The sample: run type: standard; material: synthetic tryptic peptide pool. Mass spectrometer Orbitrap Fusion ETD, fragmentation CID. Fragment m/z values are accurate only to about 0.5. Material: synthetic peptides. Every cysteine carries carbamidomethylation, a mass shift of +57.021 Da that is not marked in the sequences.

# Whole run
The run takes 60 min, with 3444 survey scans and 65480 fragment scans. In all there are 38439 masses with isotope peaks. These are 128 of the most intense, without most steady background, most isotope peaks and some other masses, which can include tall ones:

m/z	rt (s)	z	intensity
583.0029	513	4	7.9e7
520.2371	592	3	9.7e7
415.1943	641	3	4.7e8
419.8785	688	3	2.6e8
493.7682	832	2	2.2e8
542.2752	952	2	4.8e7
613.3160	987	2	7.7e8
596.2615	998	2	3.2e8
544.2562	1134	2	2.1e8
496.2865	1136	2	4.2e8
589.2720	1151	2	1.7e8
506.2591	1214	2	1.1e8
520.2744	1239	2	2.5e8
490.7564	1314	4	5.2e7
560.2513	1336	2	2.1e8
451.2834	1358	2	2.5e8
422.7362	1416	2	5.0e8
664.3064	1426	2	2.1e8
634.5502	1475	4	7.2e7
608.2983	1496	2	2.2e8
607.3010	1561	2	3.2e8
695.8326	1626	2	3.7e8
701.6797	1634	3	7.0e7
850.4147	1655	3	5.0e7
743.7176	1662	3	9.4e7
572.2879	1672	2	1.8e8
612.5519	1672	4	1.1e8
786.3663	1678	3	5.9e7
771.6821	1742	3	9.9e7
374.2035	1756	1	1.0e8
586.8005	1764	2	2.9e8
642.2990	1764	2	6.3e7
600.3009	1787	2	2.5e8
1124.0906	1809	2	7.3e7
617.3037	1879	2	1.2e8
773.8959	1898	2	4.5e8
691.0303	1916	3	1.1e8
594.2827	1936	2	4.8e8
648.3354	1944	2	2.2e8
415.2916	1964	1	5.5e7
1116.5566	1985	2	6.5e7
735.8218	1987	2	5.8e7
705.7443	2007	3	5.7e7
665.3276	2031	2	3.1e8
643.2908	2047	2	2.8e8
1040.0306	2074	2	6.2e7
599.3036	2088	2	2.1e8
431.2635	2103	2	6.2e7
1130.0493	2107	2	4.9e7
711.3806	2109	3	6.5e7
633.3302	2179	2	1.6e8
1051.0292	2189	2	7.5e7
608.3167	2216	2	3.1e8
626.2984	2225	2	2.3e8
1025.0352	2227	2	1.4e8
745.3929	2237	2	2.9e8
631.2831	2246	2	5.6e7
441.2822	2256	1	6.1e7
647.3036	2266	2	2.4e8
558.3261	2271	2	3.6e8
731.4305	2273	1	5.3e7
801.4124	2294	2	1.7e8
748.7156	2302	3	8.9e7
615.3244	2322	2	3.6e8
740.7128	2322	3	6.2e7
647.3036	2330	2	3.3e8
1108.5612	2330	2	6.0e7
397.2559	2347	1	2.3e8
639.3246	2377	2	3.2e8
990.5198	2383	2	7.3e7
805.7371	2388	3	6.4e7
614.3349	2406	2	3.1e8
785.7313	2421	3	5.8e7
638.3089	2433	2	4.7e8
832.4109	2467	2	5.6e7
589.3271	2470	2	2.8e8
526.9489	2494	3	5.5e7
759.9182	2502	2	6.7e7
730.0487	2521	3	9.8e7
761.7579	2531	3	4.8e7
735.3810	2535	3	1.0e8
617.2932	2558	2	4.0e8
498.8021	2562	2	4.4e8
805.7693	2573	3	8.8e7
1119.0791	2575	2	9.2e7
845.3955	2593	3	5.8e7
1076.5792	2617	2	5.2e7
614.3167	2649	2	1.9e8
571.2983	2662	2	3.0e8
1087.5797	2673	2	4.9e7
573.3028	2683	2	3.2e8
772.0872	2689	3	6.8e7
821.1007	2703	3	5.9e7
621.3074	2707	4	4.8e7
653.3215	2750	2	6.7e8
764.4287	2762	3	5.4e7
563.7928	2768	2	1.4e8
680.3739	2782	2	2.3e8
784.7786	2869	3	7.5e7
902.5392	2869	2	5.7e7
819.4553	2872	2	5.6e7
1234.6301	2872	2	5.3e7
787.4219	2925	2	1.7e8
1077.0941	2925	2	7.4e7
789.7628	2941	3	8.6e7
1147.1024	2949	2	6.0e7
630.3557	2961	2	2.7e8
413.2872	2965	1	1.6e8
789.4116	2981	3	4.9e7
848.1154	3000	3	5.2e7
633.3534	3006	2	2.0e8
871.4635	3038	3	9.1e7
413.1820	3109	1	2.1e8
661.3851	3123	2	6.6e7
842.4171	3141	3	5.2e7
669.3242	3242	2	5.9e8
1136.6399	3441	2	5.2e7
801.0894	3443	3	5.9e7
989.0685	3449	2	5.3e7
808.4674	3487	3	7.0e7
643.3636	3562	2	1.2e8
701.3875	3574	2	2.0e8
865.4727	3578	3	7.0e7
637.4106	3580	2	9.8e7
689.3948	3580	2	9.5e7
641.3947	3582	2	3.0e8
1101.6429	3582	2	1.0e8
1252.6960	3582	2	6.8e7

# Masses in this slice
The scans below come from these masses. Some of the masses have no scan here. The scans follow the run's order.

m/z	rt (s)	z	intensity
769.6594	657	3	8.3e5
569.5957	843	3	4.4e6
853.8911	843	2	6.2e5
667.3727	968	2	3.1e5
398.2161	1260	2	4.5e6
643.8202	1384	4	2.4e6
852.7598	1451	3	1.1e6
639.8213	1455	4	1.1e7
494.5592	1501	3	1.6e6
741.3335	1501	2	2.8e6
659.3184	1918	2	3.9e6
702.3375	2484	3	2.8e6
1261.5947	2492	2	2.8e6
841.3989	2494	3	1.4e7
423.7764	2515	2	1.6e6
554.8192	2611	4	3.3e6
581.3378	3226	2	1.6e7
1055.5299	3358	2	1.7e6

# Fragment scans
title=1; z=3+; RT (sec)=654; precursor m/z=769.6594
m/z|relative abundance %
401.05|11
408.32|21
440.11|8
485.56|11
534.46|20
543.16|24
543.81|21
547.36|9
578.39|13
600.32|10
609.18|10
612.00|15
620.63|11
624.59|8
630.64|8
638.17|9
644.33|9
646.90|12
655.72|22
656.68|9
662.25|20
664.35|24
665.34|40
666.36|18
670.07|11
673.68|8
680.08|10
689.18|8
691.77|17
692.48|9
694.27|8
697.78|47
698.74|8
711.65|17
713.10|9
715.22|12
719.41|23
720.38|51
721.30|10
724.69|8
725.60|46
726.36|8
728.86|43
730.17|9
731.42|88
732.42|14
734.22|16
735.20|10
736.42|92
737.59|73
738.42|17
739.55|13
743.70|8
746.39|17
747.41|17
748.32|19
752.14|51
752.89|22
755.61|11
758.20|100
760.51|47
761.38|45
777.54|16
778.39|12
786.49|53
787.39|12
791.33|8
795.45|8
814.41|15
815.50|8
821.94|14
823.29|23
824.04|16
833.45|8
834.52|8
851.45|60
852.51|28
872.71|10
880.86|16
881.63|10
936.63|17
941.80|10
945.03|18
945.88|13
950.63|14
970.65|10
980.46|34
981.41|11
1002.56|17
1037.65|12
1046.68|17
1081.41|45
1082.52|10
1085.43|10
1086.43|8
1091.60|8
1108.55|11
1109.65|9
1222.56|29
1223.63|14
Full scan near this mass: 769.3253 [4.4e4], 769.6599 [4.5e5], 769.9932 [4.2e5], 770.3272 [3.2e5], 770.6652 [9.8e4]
Matches:
* M[+15.9949]RTFLSPCVDDCGPYGQCK, about even, 45%
What each peak is:
752.14: y6
1081.41: b18 2+
665.34: b5
666.36: b5 isotope
1002.56: y17 2+
734.22: y6-H2O or b6-H2O
821.94: y14 2+
1108.55: b9
600.32: y10 2+
1109.65: b9 isotope

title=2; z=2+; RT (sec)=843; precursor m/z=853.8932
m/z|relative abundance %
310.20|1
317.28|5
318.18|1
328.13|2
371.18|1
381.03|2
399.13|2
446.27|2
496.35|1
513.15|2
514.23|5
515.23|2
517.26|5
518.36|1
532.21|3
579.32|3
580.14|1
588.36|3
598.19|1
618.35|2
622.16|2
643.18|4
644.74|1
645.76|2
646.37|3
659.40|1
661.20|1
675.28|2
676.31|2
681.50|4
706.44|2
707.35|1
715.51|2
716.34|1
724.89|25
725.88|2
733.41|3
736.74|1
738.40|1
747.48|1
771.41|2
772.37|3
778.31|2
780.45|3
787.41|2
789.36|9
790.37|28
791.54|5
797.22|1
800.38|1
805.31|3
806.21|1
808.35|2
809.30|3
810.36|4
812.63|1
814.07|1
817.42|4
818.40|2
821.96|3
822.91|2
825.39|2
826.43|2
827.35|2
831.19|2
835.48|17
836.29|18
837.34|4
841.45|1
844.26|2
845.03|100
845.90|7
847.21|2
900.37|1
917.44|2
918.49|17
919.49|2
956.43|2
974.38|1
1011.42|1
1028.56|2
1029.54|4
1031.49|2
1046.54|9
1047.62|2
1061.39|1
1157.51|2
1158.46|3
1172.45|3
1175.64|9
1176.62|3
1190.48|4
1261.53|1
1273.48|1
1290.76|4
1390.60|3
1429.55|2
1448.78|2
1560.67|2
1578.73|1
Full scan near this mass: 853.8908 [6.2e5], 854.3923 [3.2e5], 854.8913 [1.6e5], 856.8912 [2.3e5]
Matches:
* EESADEQKGSEAEGLK, almost certain, 99%
What each peak is:
845.03: parent-H2O 2+
790.37: y8
724.89: y14 2+
918.49: y9
789.36: b7
1046.54: y10
1175.64: y11
791.54: y8 isotope
517.26: y5
317.28: y3
514.23: b5-H2O
1029.54: y10-NH3
1290.76: y12
643.18: b6-H2O
1190.48: b11
681.50: y13 2+
646.37: y6
588.36: y11 2+
733.41: y7
1176.62: y11 isotope
1390.60: b13
1172.45: b11-H2O
532.21: b5
1157.51: y11-H2O
399.13: b4-H2O
919.49: y9 isotope
1429.55: b14-H2O
771.41: b7-H2O
1047.62: y10 isotope
1448.78: y14
518.36: y5 isotope

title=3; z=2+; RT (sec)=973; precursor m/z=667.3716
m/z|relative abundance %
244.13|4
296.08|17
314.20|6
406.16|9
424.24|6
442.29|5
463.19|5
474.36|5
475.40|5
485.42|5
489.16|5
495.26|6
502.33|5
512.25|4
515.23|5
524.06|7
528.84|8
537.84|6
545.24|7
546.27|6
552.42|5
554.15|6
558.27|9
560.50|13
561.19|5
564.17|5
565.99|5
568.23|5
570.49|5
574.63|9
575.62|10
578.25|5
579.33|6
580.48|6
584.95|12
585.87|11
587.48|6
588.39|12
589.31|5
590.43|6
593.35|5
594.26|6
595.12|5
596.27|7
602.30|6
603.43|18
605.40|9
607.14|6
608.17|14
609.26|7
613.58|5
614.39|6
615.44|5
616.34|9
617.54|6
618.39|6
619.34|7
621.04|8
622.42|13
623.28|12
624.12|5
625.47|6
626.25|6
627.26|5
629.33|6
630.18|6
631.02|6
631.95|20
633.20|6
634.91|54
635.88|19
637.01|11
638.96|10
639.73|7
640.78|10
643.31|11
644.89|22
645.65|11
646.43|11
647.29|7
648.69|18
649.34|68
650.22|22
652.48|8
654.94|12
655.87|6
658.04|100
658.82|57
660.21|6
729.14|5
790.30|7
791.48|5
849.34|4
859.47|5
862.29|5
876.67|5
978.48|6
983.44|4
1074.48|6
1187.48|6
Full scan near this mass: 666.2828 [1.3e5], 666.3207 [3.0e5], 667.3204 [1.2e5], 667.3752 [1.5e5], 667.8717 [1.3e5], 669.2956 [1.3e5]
Matches:
* ASTSKQQETLIK, almost certain, 99%
What each peak is:
658.04: parent-H2O 2+
631.95: y11 2+
603.43: y5 or b6
588.39: y10 2+
1187.48: b11
859.47: y7
474.36: y4

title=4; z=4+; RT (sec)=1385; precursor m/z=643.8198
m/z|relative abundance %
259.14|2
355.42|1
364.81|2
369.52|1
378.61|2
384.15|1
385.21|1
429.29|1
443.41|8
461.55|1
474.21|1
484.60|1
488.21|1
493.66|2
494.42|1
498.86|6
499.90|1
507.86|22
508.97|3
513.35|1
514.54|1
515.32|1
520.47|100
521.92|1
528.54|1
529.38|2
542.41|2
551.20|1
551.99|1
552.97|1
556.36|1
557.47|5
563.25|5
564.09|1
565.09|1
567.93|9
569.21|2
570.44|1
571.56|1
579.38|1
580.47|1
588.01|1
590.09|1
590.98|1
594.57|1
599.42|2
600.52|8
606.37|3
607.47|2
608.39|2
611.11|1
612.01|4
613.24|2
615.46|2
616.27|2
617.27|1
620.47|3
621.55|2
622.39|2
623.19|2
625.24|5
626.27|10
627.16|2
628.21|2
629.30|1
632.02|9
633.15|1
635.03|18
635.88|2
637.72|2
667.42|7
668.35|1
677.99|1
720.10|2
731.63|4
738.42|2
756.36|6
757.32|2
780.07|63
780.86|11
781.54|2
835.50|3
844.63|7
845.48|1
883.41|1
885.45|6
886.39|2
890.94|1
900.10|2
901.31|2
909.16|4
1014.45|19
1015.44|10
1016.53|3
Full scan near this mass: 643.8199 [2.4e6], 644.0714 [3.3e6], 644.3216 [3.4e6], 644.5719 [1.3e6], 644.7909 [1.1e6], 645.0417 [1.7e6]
Matches:
* M[+15.9949]SHAVTIEEPQAQPQVSQTRYR, almost certain, 99%
What each peak is:
520.47: y13 3+
780.07: y13 2+
507.86: b9 2+
1014.45: b9
1015.44: b9 isotope
626.27: b6-NH3
632.02: y10 2+
567.93: y9 2+
600.52: y15-H2O 3+
443.41: b8 2+
667.42: y11 2+
844.63: y14 2+
885.45: b8
756.36: b7
625.24: b6-H2O
731.63: y12 2+
909.16: y15 2+
620.47: b11 2+
835.50: y14-H2O 2+
627.16: b6-NH3 isotope
738.42: b7-H2O
886.39: b8 isotope
757.32: b7 isotope

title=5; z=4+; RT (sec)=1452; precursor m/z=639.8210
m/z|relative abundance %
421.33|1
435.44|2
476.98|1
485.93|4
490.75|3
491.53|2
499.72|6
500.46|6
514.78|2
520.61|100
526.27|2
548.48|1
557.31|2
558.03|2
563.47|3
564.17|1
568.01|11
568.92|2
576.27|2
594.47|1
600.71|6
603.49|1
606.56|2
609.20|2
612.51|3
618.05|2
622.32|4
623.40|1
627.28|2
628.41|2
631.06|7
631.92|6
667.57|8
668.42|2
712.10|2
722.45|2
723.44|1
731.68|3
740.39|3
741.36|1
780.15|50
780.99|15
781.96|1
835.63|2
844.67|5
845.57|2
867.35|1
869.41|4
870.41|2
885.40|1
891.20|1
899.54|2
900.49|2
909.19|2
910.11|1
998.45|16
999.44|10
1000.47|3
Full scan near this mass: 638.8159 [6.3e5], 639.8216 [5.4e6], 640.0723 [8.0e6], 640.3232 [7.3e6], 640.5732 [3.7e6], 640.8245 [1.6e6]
Against scan 4, the neutral mass is about 16.00 Da lighter. Shared peaks include scan 4's y9 2+, y11 2+, y13 2+, y13 3+ and y14 2+. Moved by the same mass, divided by the ion's charge: that scan's b7 to 740.39, b8 to 869.41, b9 to 998.45, b9 2+ to 499.72, b11 2+ to 612.51.
Matches:
* MSHAVTIEEPQAQPQVSQTRYR, almost certain, 99%
What each peak is:
520.61: y13 3+
780.15: y13 2+
998.45: b9
568.01: y9 2+
999.44: b9 isotope
667.57: y11 2+
499.72: b9 2+
844.67: y14 2+
869.41: b8
612.51: b11 2+
740.39: b7
712.10: b13 2+
870.41: b8 isotope
741.36: b7 isotope

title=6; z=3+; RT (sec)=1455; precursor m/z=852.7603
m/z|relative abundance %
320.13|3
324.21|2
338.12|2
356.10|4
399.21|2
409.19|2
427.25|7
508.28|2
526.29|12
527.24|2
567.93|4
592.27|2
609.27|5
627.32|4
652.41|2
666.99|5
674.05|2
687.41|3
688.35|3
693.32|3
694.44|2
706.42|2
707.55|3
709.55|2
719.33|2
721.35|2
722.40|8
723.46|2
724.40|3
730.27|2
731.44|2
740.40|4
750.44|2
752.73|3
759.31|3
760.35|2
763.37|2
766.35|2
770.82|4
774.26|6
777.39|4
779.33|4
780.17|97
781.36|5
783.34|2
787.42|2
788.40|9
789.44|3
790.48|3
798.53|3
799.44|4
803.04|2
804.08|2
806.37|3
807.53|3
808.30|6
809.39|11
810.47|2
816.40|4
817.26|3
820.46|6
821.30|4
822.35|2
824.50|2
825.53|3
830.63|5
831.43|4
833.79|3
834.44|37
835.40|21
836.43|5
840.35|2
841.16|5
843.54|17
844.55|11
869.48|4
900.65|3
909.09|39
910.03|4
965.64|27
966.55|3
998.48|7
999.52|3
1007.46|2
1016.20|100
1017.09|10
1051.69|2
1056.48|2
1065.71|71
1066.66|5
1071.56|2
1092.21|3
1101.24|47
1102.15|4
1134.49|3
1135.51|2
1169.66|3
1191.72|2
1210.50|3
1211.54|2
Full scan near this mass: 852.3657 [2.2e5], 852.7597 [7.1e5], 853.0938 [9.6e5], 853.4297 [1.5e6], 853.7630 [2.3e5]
Same neutral mass as scan 5, at another charge and at about the same time. Shared peaks include that scan's b7, b8, b9 and y13 2+.
Matches:
* MSHAVTIEEPQAQPQVSQTRYR, almost certain, 99%
What each peak is:
1016.20: y17 2+
780.17: y13 2+
1065.71: y18 2+
1101.24: y19 2+
909.09: y15 2+
965.64: y16 2+
526.29: b5
809.39: y21 3+
427.25: b4
998.48: b9
740.40: b7
627.32: b6
356.10: b3
869.48: b8
999.52: b9 isotope
527.24: b5 isotope

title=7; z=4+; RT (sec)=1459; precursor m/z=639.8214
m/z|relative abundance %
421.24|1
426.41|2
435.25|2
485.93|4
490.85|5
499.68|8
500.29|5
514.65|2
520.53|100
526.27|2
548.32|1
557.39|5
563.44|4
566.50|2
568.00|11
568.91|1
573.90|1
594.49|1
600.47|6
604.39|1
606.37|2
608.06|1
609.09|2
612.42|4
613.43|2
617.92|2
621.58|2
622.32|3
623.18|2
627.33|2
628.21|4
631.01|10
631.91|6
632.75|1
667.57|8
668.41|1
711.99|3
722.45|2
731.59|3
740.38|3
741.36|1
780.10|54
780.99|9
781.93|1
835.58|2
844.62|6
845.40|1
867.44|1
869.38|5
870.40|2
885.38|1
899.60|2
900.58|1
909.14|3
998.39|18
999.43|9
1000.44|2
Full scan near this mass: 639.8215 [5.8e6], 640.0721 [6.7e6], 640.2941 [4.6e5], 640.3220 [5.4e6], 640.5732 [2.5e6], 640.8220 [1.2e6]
Same precursor as scan 5 and at about the same time. Recurring here: that scan's b9 2+, b11 2+, b13 2+, y9 2+, y11 2+, y13 2+, y13 3+ and y14 2+.
Matches:
* MSHAVTIEEPQAQPQVSQTRYR, highly likely, 90%
What each peak is:
520.53: y13 3+
780.10: y13 2+
998.39: b9
568.00: y9 2+
999.43: b9 isotope
499.68: b9 2+
667.57: y11 2+
844.62: y14 2+
869.38: b8
612.42: b11 2+
731.59: y12 2+
740.38: b7
711.99: b13 2+
526.27: b5
870.40: b8 isotope
741.36: b7 isotope

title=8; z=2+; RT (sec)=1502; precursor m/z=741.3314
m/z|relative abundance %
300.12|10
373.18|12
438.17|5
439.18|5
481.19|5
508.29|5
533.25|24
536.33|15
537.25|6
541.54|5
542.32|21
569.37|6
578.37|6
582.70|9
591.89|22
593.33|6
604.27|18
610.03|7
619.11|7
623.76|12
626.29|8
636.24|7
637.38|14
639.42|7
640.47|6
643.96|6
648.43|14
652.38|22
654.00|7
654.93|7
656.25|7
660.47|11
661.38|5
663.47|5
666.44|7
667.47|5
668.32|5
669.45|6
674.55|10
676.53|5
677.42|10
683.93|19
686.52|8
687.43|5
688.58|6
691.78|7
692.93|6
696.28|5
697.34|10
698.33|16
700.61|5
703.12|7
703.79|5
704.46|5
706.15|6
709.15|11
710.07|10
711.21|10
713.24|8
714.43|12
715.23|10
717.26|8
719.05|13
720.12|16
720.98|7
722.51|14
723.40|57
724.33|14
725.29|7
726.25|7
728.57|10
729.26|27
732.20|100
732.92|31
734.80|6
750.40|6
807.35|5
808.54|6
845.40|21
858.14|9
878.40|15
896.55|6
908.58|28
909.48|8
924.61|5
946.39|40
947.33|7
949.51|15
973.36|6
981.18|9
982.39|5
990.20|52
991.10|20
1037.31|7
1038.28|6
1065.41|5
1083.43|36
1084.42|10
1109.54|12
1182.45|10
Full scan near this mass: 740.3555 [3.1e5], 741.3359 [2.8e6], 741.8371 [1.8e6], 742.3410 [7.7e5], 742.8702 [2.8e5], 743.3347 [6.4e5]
Matches:
* DAIVHTLQACHGC, highly likely, 90%
What each peak is:
732.20: y6
946.39: y8
1083.43: y9
533.25: y4
652.38: b12 2+
591.89: y10 2+
845.40: y7
542.32: y9 2+
683.93: y12 2+
604.27: y5
878.40: b8
536.33: b5
949.51: b9
648.43: y11 2+
637.38: b6
1109.54: b10
373.18: y3
1182.45: y10
1084.42: y9 isotope
300.12: b3
947.33: y8 isotope
537.25: b5 isotope
750.40: b7
1065.41: y9-H2O
508.29: a5

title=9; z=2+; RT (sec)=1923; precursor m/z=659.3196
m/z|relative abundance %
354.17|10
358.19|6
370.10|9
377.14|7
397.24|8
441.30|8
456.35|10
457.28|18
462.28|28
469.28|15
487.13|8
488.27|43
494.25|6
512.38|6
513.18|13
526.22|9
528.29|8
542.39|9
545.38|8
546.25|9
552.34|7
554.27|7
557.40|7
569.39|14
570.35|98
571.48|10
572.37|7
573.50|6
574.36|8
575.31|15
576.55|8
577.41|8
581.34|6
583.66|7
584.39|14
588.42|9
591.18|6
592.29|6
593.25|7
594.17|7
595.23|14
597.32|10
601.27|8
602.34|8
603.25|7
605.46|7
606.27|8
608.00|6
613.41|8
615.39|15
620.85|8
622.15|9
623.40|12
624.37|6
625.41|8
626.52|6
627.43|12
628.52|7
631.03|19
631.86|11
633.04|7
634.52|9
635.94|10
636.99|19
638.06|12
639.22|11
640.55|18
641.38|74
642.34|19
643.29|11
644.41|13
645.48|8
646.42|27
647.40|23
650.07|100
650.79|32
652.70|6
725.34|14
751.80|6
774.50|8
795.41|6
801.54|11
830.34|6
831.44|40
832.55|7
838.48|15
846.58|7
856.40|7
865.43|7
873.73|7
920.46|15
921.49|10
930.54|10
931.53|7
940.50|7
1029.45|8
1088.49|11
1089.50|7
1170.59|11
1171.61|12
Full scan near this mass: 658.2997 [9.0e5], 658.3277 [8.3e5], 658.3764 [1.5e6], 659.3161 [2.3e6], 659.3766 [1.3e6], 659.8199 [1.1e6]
Matches:
* EEEVGQAIWEK, almost certain, 99%
What each peak is:
650.07: parent-H2O 2+
831.44: y7
462.28: y3
646.42: y5
838.48: b8-H2O
469.28: b4-H2O
575.31: y4
725.34: b7-H2O
1171.61: b10 or y10-NH3
1170.59: y10-H2O
930.54: y8
370.10: b3-H2O
526.22: b5-H2O
487.13: b4
774.50: y6
557.40: y4-H2O
856.40: b8
832.55: y7 isotope
931.53: y8 isotope

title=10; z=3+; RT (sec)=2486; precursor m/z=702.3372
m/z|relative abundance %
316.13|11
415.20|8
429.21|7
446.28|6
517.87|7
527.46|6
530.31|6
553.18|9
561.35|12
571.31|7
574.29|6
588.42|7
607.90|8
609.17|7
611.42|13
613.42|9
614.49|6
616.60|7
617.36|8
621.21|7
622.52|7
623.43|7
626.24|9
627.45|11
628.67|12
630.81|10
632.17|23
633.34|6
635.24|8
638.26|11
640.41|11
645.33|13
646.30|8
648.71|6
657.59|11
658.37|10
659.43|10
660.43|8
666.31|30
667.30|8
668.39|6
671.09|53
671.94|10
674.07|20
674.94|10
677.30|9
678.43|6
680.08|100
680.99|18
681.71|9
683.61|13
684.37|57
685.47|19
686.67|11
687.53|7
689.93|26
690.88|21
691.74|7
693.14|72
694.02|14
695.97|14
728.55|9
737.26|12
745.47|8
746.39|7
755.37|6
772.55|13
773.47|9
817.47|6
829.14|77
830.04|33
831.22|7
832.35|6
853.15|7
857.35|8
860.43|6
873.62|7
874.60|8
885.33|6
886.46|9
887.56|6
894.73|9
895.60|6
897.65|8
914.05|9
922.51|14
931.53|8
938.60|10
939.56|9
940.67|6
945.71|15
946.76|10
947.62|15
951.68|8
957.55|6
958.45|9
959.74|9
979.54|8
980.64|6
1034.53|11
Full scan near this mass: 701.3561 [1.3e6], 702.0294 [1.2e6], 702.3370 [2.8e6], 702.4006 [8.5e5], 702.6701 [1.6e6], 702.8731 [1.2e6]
Matches:
* DASKENGAGQICELADALSR, almost certain, 99%
What each peak is:
684.37: b7-H2O
632.17: y6
685.47: b7-H2O isotope
922.51: b18 2+
645.33: b6
737.26: b14 2+
561.35: y5
1034.53: y9
638.26: y11 2+
958.45: b10
874.60: y8
745.47: y7
446.28: y4
633.34: y6 isotope
574.29: y10 2+

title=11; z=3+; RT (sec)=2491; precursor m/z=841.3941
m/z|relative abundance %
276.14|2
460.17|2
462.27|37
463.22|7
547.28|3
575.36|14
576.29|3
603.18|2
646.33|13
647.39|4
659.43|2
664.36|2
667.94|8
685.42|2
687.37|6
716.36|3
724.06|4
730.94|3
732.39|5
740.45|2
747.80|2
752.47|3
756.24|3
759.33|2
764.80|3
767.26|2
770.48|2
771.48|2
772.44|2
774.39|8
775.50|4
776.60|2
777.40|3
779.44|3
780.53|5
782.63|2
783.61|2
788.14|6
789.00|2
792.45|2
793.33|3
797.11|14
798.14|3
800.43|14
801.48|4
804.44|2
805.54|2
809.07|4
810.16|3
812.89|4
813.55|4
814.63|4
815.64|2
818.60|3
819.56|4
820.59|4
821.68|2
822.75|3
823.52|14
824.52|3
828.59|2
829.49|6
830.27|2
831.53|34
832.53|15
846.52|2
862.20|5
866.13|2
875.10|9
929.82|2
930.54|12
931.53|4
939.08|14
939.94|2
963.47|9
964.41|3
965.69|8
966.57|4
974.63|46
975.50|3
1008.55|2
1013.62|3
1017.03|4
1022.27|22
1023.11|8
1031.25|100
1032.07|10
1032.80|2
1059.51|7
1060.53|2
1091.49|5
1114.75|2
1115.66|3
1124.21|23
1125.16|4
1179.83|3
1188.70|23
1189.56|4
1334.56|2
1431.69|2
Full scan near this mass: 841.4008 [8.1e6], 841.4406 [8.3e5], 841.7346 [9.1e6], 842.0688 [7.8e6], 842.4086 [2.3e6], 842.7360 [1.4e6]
Compared with scan 9, this peptide measures about 1204.54 Da heavier. The peaks in common include scan 9's y3, y4, y5, y6, y7 and y8.
Matches:
* HIDSAYLYQNEEEVGQAIWEK, highly likely, 90%
What each peak is:
1031.25: b18 2+
974.63: b17 2+
462.27: y3
831.53: y7
1124.21: b19 2+
1188.70: y10 or b20 2+
1022.27: b18-H2O 2+
832.53: y7 isotope
575.36: y4
939.08: b16 2+
800.43: b7
797.11: b13 2+
646.33: y5
930.54: y8
963.47: b8
875.10: b15 2+
965.69: b17-H2O 2+
774.39: y6
667.94: b11 2+
463.22: y3 isotope
1059.51: y9
687.37: b6
780.53: y13 2+
732.39: b12 2+
1091.49: b9
775.50: y6 isotope
801.48: b7 isotope
647.39: y5 isotope
931.53: y8 isotope
964.41: b8 isotope
576.29: y4 isotope
716.36: y12 2+
846.52: b14 2+
1060.53: y9 isotope
276.14: y2
1431.69: y12
1334.56: b11

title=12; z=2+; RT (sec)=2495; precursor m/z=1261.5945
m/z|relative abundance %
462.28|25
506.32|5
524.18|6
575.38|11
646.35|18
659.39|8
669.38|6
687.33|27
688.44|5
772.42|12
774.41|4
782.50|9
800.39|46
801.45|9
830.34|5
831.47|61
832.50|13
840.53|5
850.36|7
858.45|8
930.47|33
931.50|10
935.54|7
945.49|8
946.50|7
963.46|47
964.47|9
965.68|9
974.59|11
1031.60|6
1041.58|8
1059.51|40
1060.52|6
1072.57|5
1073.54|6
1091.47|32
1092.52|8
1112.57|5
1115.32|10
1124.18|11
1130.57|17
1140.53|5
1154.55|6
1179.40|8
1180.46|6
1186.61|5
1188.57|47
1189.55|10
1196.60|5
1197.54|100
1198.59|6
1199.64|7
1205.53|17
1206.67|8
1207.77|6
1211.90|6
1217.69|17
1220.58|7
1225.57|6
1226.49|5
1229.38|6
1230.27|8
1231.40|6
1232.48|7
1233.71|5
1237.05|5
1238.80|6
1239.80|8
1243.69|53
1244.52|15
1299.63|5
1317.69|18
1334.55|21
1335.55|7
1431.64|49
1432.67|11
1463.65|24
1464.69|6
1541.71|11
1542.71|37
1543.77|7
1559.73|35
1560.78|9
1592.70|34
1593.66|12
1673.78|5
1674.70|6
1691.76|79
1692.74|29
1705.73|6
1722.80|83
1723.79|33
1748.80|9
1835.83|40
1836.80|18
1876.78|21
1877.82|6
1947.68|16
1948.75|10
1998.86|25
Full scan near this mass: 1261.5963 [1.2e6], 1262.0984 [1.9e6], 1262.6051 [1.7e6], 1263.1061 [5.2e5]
The same neutral mass as scan 11, in a different charge state and at about the same time. Shared peaks include that scan's y3, y4, y5, y6, y7, y8, y9 and y12.
Matches:
* HIDSAYLYQNEEEVGQAIWEK, almost certain, 99%
What each peak is:
1722.80: y14
1691.76: b14
831.47: y7
1431.64: y12
1188.57: y10
963.46: b8
800.39: b7
1835.83: y15
1059.51: y9
1542.71: y13-NH3
1559.73: y13
1592.70: b13
930.47: y8
1723.79: y14 isotope
1091.47: b9
1692.74: b14 isotope
687.33: b6
1998.86: y16
462.28: y3
1463.65: b12
1876.78: b16
1334.55: b11
1317.69: y11
1836.80: y15 isotope
646.35: y5
1205.53: b10
832.50: y7 isotope
772.42: a7
1593.66: b13 isotope
974.59: b17 2+
1124.18: b19 2+
1432.67: y12 isotope
1541.71: y13-H2O
575.38: y4
1189.55: y10 isotope
931.50: y8 isotope
801.45: b7 isotope
1748.80: b15
782.50: b7-H2O
1560.78: y13 isotope
964.47: b8 isotope
1041.58: y9-H2O
659.39: y11 2+ or a6
1092.52: b9 isotope
945.49: b8-H2O
1206.67: b10 isotope
935.54: a8
1543.77: y13-NH3 isotope
1335.55: b11 isotope
1877.82: b16 isotope
1464.69: b12 isotope
1073.54: b9-H2O
1674.70: b14-NH3
669.38: b6-H2O
524.18: b5
1060.52: y9 isotope
1705.73: y14-NH3
506.32: b5-H2O
1673.78: b14-H2O
688.44: b6 isotope
1299.63: y11-H2O
774.41: y6

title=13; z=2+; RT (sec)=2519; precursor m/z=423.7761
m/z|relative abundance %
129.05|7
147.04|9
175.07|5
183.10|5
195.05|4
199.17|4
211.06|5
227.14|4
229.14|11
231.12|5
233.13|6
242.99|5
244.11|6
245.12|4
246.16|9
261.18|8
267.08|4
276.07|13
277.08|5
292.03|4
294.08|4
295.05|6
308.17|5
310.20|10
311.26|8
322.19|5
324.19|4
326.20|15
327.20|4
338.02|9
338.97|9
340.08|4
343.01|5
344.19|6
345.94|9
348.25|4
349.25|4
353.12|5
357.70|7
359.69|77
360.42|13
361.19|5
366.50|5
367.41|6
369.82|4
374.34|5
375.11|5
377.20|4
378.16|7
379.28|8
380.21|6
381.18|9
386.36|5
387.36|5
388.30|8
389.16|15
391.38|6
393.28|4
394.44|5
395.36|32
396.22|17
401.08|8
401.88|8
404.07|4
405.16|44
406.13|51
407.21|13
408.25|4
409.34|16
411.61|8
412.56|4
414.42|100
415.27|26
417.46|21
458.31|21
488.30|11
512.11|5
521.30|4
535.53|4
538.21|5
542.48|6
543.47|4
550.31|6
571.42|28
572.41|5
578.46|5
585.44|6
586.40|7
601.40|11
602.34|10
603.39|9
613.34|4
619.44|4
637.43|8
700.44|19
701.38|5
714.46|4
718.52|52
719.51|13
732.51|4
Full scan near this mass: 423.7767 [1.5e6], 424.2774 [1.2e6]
Matches:
* GAFLVLVK, almost certain, 99%
What each peak is:
414.42: parent-H2O 2+
359.69: y6 2+
718.52: y6
395.36: y7 2+
571.42: y5
458.31: y4
700.44: b7
389.16: b4
276.07: b3
719.51: y6 isotope
488.30: b5
601.40: b6
229.14: y2-NH3
246.16: y2
147.04: y1
129.05: b2
572.41: y5 isotope

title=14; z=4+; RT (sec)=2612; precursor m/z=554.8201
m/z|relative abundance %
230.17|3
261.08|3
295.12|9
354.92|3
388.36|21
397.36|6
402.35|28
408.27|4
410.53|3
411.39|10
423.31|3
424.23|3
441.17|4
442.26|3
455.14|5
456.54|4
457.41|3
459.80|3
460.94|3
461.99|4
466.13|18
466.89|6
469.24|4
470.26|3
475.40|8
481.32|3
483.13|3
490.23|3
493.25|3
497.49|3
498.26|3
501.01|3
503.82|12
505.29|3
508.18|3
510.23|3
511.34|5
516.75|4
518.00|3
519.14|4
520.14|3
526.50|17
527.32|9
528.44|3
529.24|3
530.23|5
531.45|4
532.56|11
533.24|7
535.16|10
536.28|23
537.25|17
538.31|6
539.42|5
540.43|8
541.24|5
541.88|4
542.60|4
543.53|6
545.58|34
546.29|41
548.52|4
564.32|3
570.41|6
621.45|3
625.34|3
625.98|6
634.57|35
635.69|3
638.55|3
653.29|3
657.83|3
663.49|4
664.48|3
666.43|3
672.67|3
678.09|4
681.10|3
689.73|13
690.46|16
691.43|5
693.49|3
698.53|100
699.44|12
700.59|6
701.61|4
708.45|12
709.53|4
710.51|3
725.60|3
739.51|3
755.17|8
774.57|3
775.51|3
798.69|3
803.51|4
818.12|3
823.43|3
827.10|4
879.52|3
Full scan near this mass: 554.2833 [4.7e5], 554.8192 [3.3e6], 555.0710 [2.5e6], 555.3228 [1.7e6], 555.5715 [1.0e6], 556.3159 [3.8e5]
Matches:
* LHTVLGSIQQNIHSPALLFK, almost certain, 99%
What each peak is:
698.53: y12 2+
546.29: b5-H2O
634.57: y11 2+
536.28: a5
388.36: y7 2+
466.13: y12 3+
690.46: b7-H2O
708.45: b7
503.82: y13 3+
411.39: b8 2+
755.17: y13 2+
475.40: b9 2+
691.43: b7-H2O isotope
709.53: b7 isotope
621.45: b6
564.32: b5

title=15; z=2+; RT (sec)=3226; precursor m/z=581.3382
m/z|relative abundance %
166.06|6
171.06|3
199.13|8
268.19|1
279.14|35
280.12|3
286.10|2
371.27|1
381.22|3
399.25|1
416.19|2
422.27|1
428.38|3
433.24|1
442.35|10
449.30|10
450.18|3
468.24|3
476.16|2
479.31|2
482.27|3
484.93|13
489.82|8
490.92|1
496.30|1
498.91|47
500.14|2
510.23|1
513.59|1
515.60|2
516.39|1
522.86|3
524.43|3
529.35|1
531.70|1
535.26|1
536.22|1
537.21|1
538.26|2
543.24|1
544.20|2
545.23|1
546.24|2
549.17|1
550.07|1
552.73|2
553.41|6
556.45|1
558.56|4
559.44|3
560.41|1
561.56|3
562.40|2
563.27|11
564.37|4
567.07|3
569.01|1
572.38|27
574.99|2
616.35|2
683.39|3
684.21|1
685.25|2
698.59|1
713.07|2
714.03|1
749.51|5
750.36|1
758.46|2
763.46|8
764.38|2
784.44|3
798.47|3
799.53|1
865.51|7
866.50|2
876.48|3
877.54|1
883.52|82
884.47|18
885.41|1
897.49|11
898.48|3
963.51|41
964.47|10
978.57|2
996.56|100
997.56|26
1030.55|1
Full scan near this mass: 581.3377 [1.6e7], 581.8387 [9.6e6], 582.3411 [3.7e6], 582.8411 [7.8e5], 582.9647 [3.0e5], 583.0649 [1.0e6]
Matches:
* VVSLFHTVIF, almost certain, 99%
What each peak is:
996.56: b9
883.52: b8
498.91: b9 2+
963.51: y8
279.14: y2
572.38: parent-H2O 2+
997.56: b9 isotope
884.47: b8 isotope
964.47: y8 isotope
442.35: b8 2+
763.46: y6
199.13: b2
865.51: b8-H2O
166.06: y1
482.27: y8 2+
876.48: y7
683.39: b6
381.22: b4-H2O
784.44: b7
171.06: a2
616.35: y5
546.24: b5
764.38: y6 isotope
866.50: b8-H2O isotope
877.54: y7 isotope
684.21: b6 isotope

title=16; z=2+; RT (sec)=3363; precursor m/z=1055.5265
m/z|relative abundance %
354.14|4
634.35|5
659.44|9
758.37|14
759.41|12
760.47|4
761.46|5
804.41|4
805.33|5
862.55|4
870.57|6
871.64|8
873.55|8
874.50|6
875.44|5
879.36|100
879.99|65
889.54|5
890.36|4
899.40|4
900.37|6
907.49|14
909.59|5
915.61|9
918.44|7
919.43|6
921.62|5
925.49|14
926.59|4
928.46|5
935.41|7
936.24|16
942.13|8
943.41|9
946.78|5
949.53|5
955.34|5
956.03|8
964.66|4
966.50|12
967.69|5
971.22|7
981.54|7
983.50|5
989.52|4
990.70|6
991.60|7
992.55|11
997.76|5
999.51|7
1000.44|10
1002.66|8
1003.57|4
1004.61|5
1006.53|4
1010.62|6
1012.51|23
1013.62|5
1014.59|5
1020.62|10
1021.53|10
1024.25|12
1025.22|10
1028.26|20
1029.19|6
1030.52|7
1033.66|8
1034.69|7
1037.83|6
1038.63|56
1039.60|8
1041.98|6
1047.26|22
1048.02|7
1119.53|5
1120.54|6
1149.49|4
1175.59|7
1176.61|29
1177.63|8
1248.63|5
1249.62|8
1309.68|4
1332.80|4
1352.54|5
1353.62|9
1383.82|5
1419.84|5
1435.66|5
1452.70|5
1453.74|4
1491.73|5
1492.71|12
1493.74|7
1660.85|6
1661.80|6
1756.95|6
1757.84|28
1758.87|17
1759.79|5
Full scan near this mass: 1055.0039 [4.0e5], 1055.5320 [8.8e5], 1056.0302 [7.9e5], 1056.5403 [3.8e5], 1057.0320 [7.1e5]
Matches:
* PQGAPPAGWEVFDVWQGLR, almost certain, 99%
What each peak is:
879.36: y15 2+
758.37: y6
1020.62: y8
943.41: y17 2+
659.44: y5
873.55: y7
991.60: b10
1756.95: y15
1491.73: y12
1248.63: y10
1119.53: y9
1352.54: b13
354.14: b4
862.55: b9

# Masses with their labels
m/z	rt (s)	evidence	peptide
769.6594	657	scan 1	M[+15.9949]RTFLSPCVDDCGPYGQCK (only a guess)
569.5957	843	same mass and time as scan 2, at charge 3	EESADEQKGSEAEGLK
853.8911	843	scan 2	EESADEQKGSEAEGLK
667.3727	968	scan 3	ASTSKQQETLIK
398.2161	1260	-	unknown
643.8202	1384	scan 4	M[+15.9949]SHAVTIEEPQAQPQVSQTRYR
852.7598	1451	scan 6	MSHAVTIEEPQAQPQVSQTRYR
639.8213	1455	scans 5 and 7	MSHAVTIEEPQAQPQVSQTRYR
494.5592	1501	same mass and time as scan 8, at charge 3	DAIVHTLQACHGC
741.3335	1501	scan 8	DAIVHTLQACHGC
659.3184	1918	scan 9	EEEVGQAIWEK
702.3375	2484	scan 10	DASKENGAGQICELADALSR
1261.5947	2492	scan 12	HIDSAYLYQNEEEVGQAIWEK
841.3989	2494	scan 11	HIDSAYLYQNEEEVGQAIWEK
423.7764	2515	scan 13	GAFLVLVK
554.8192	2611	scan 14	LHTVLGSIQQNIHSPALLFK
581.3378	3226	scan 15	VVSLFHTVIF
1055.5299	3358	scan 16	PQGAPPAGWEVFDVWQGLR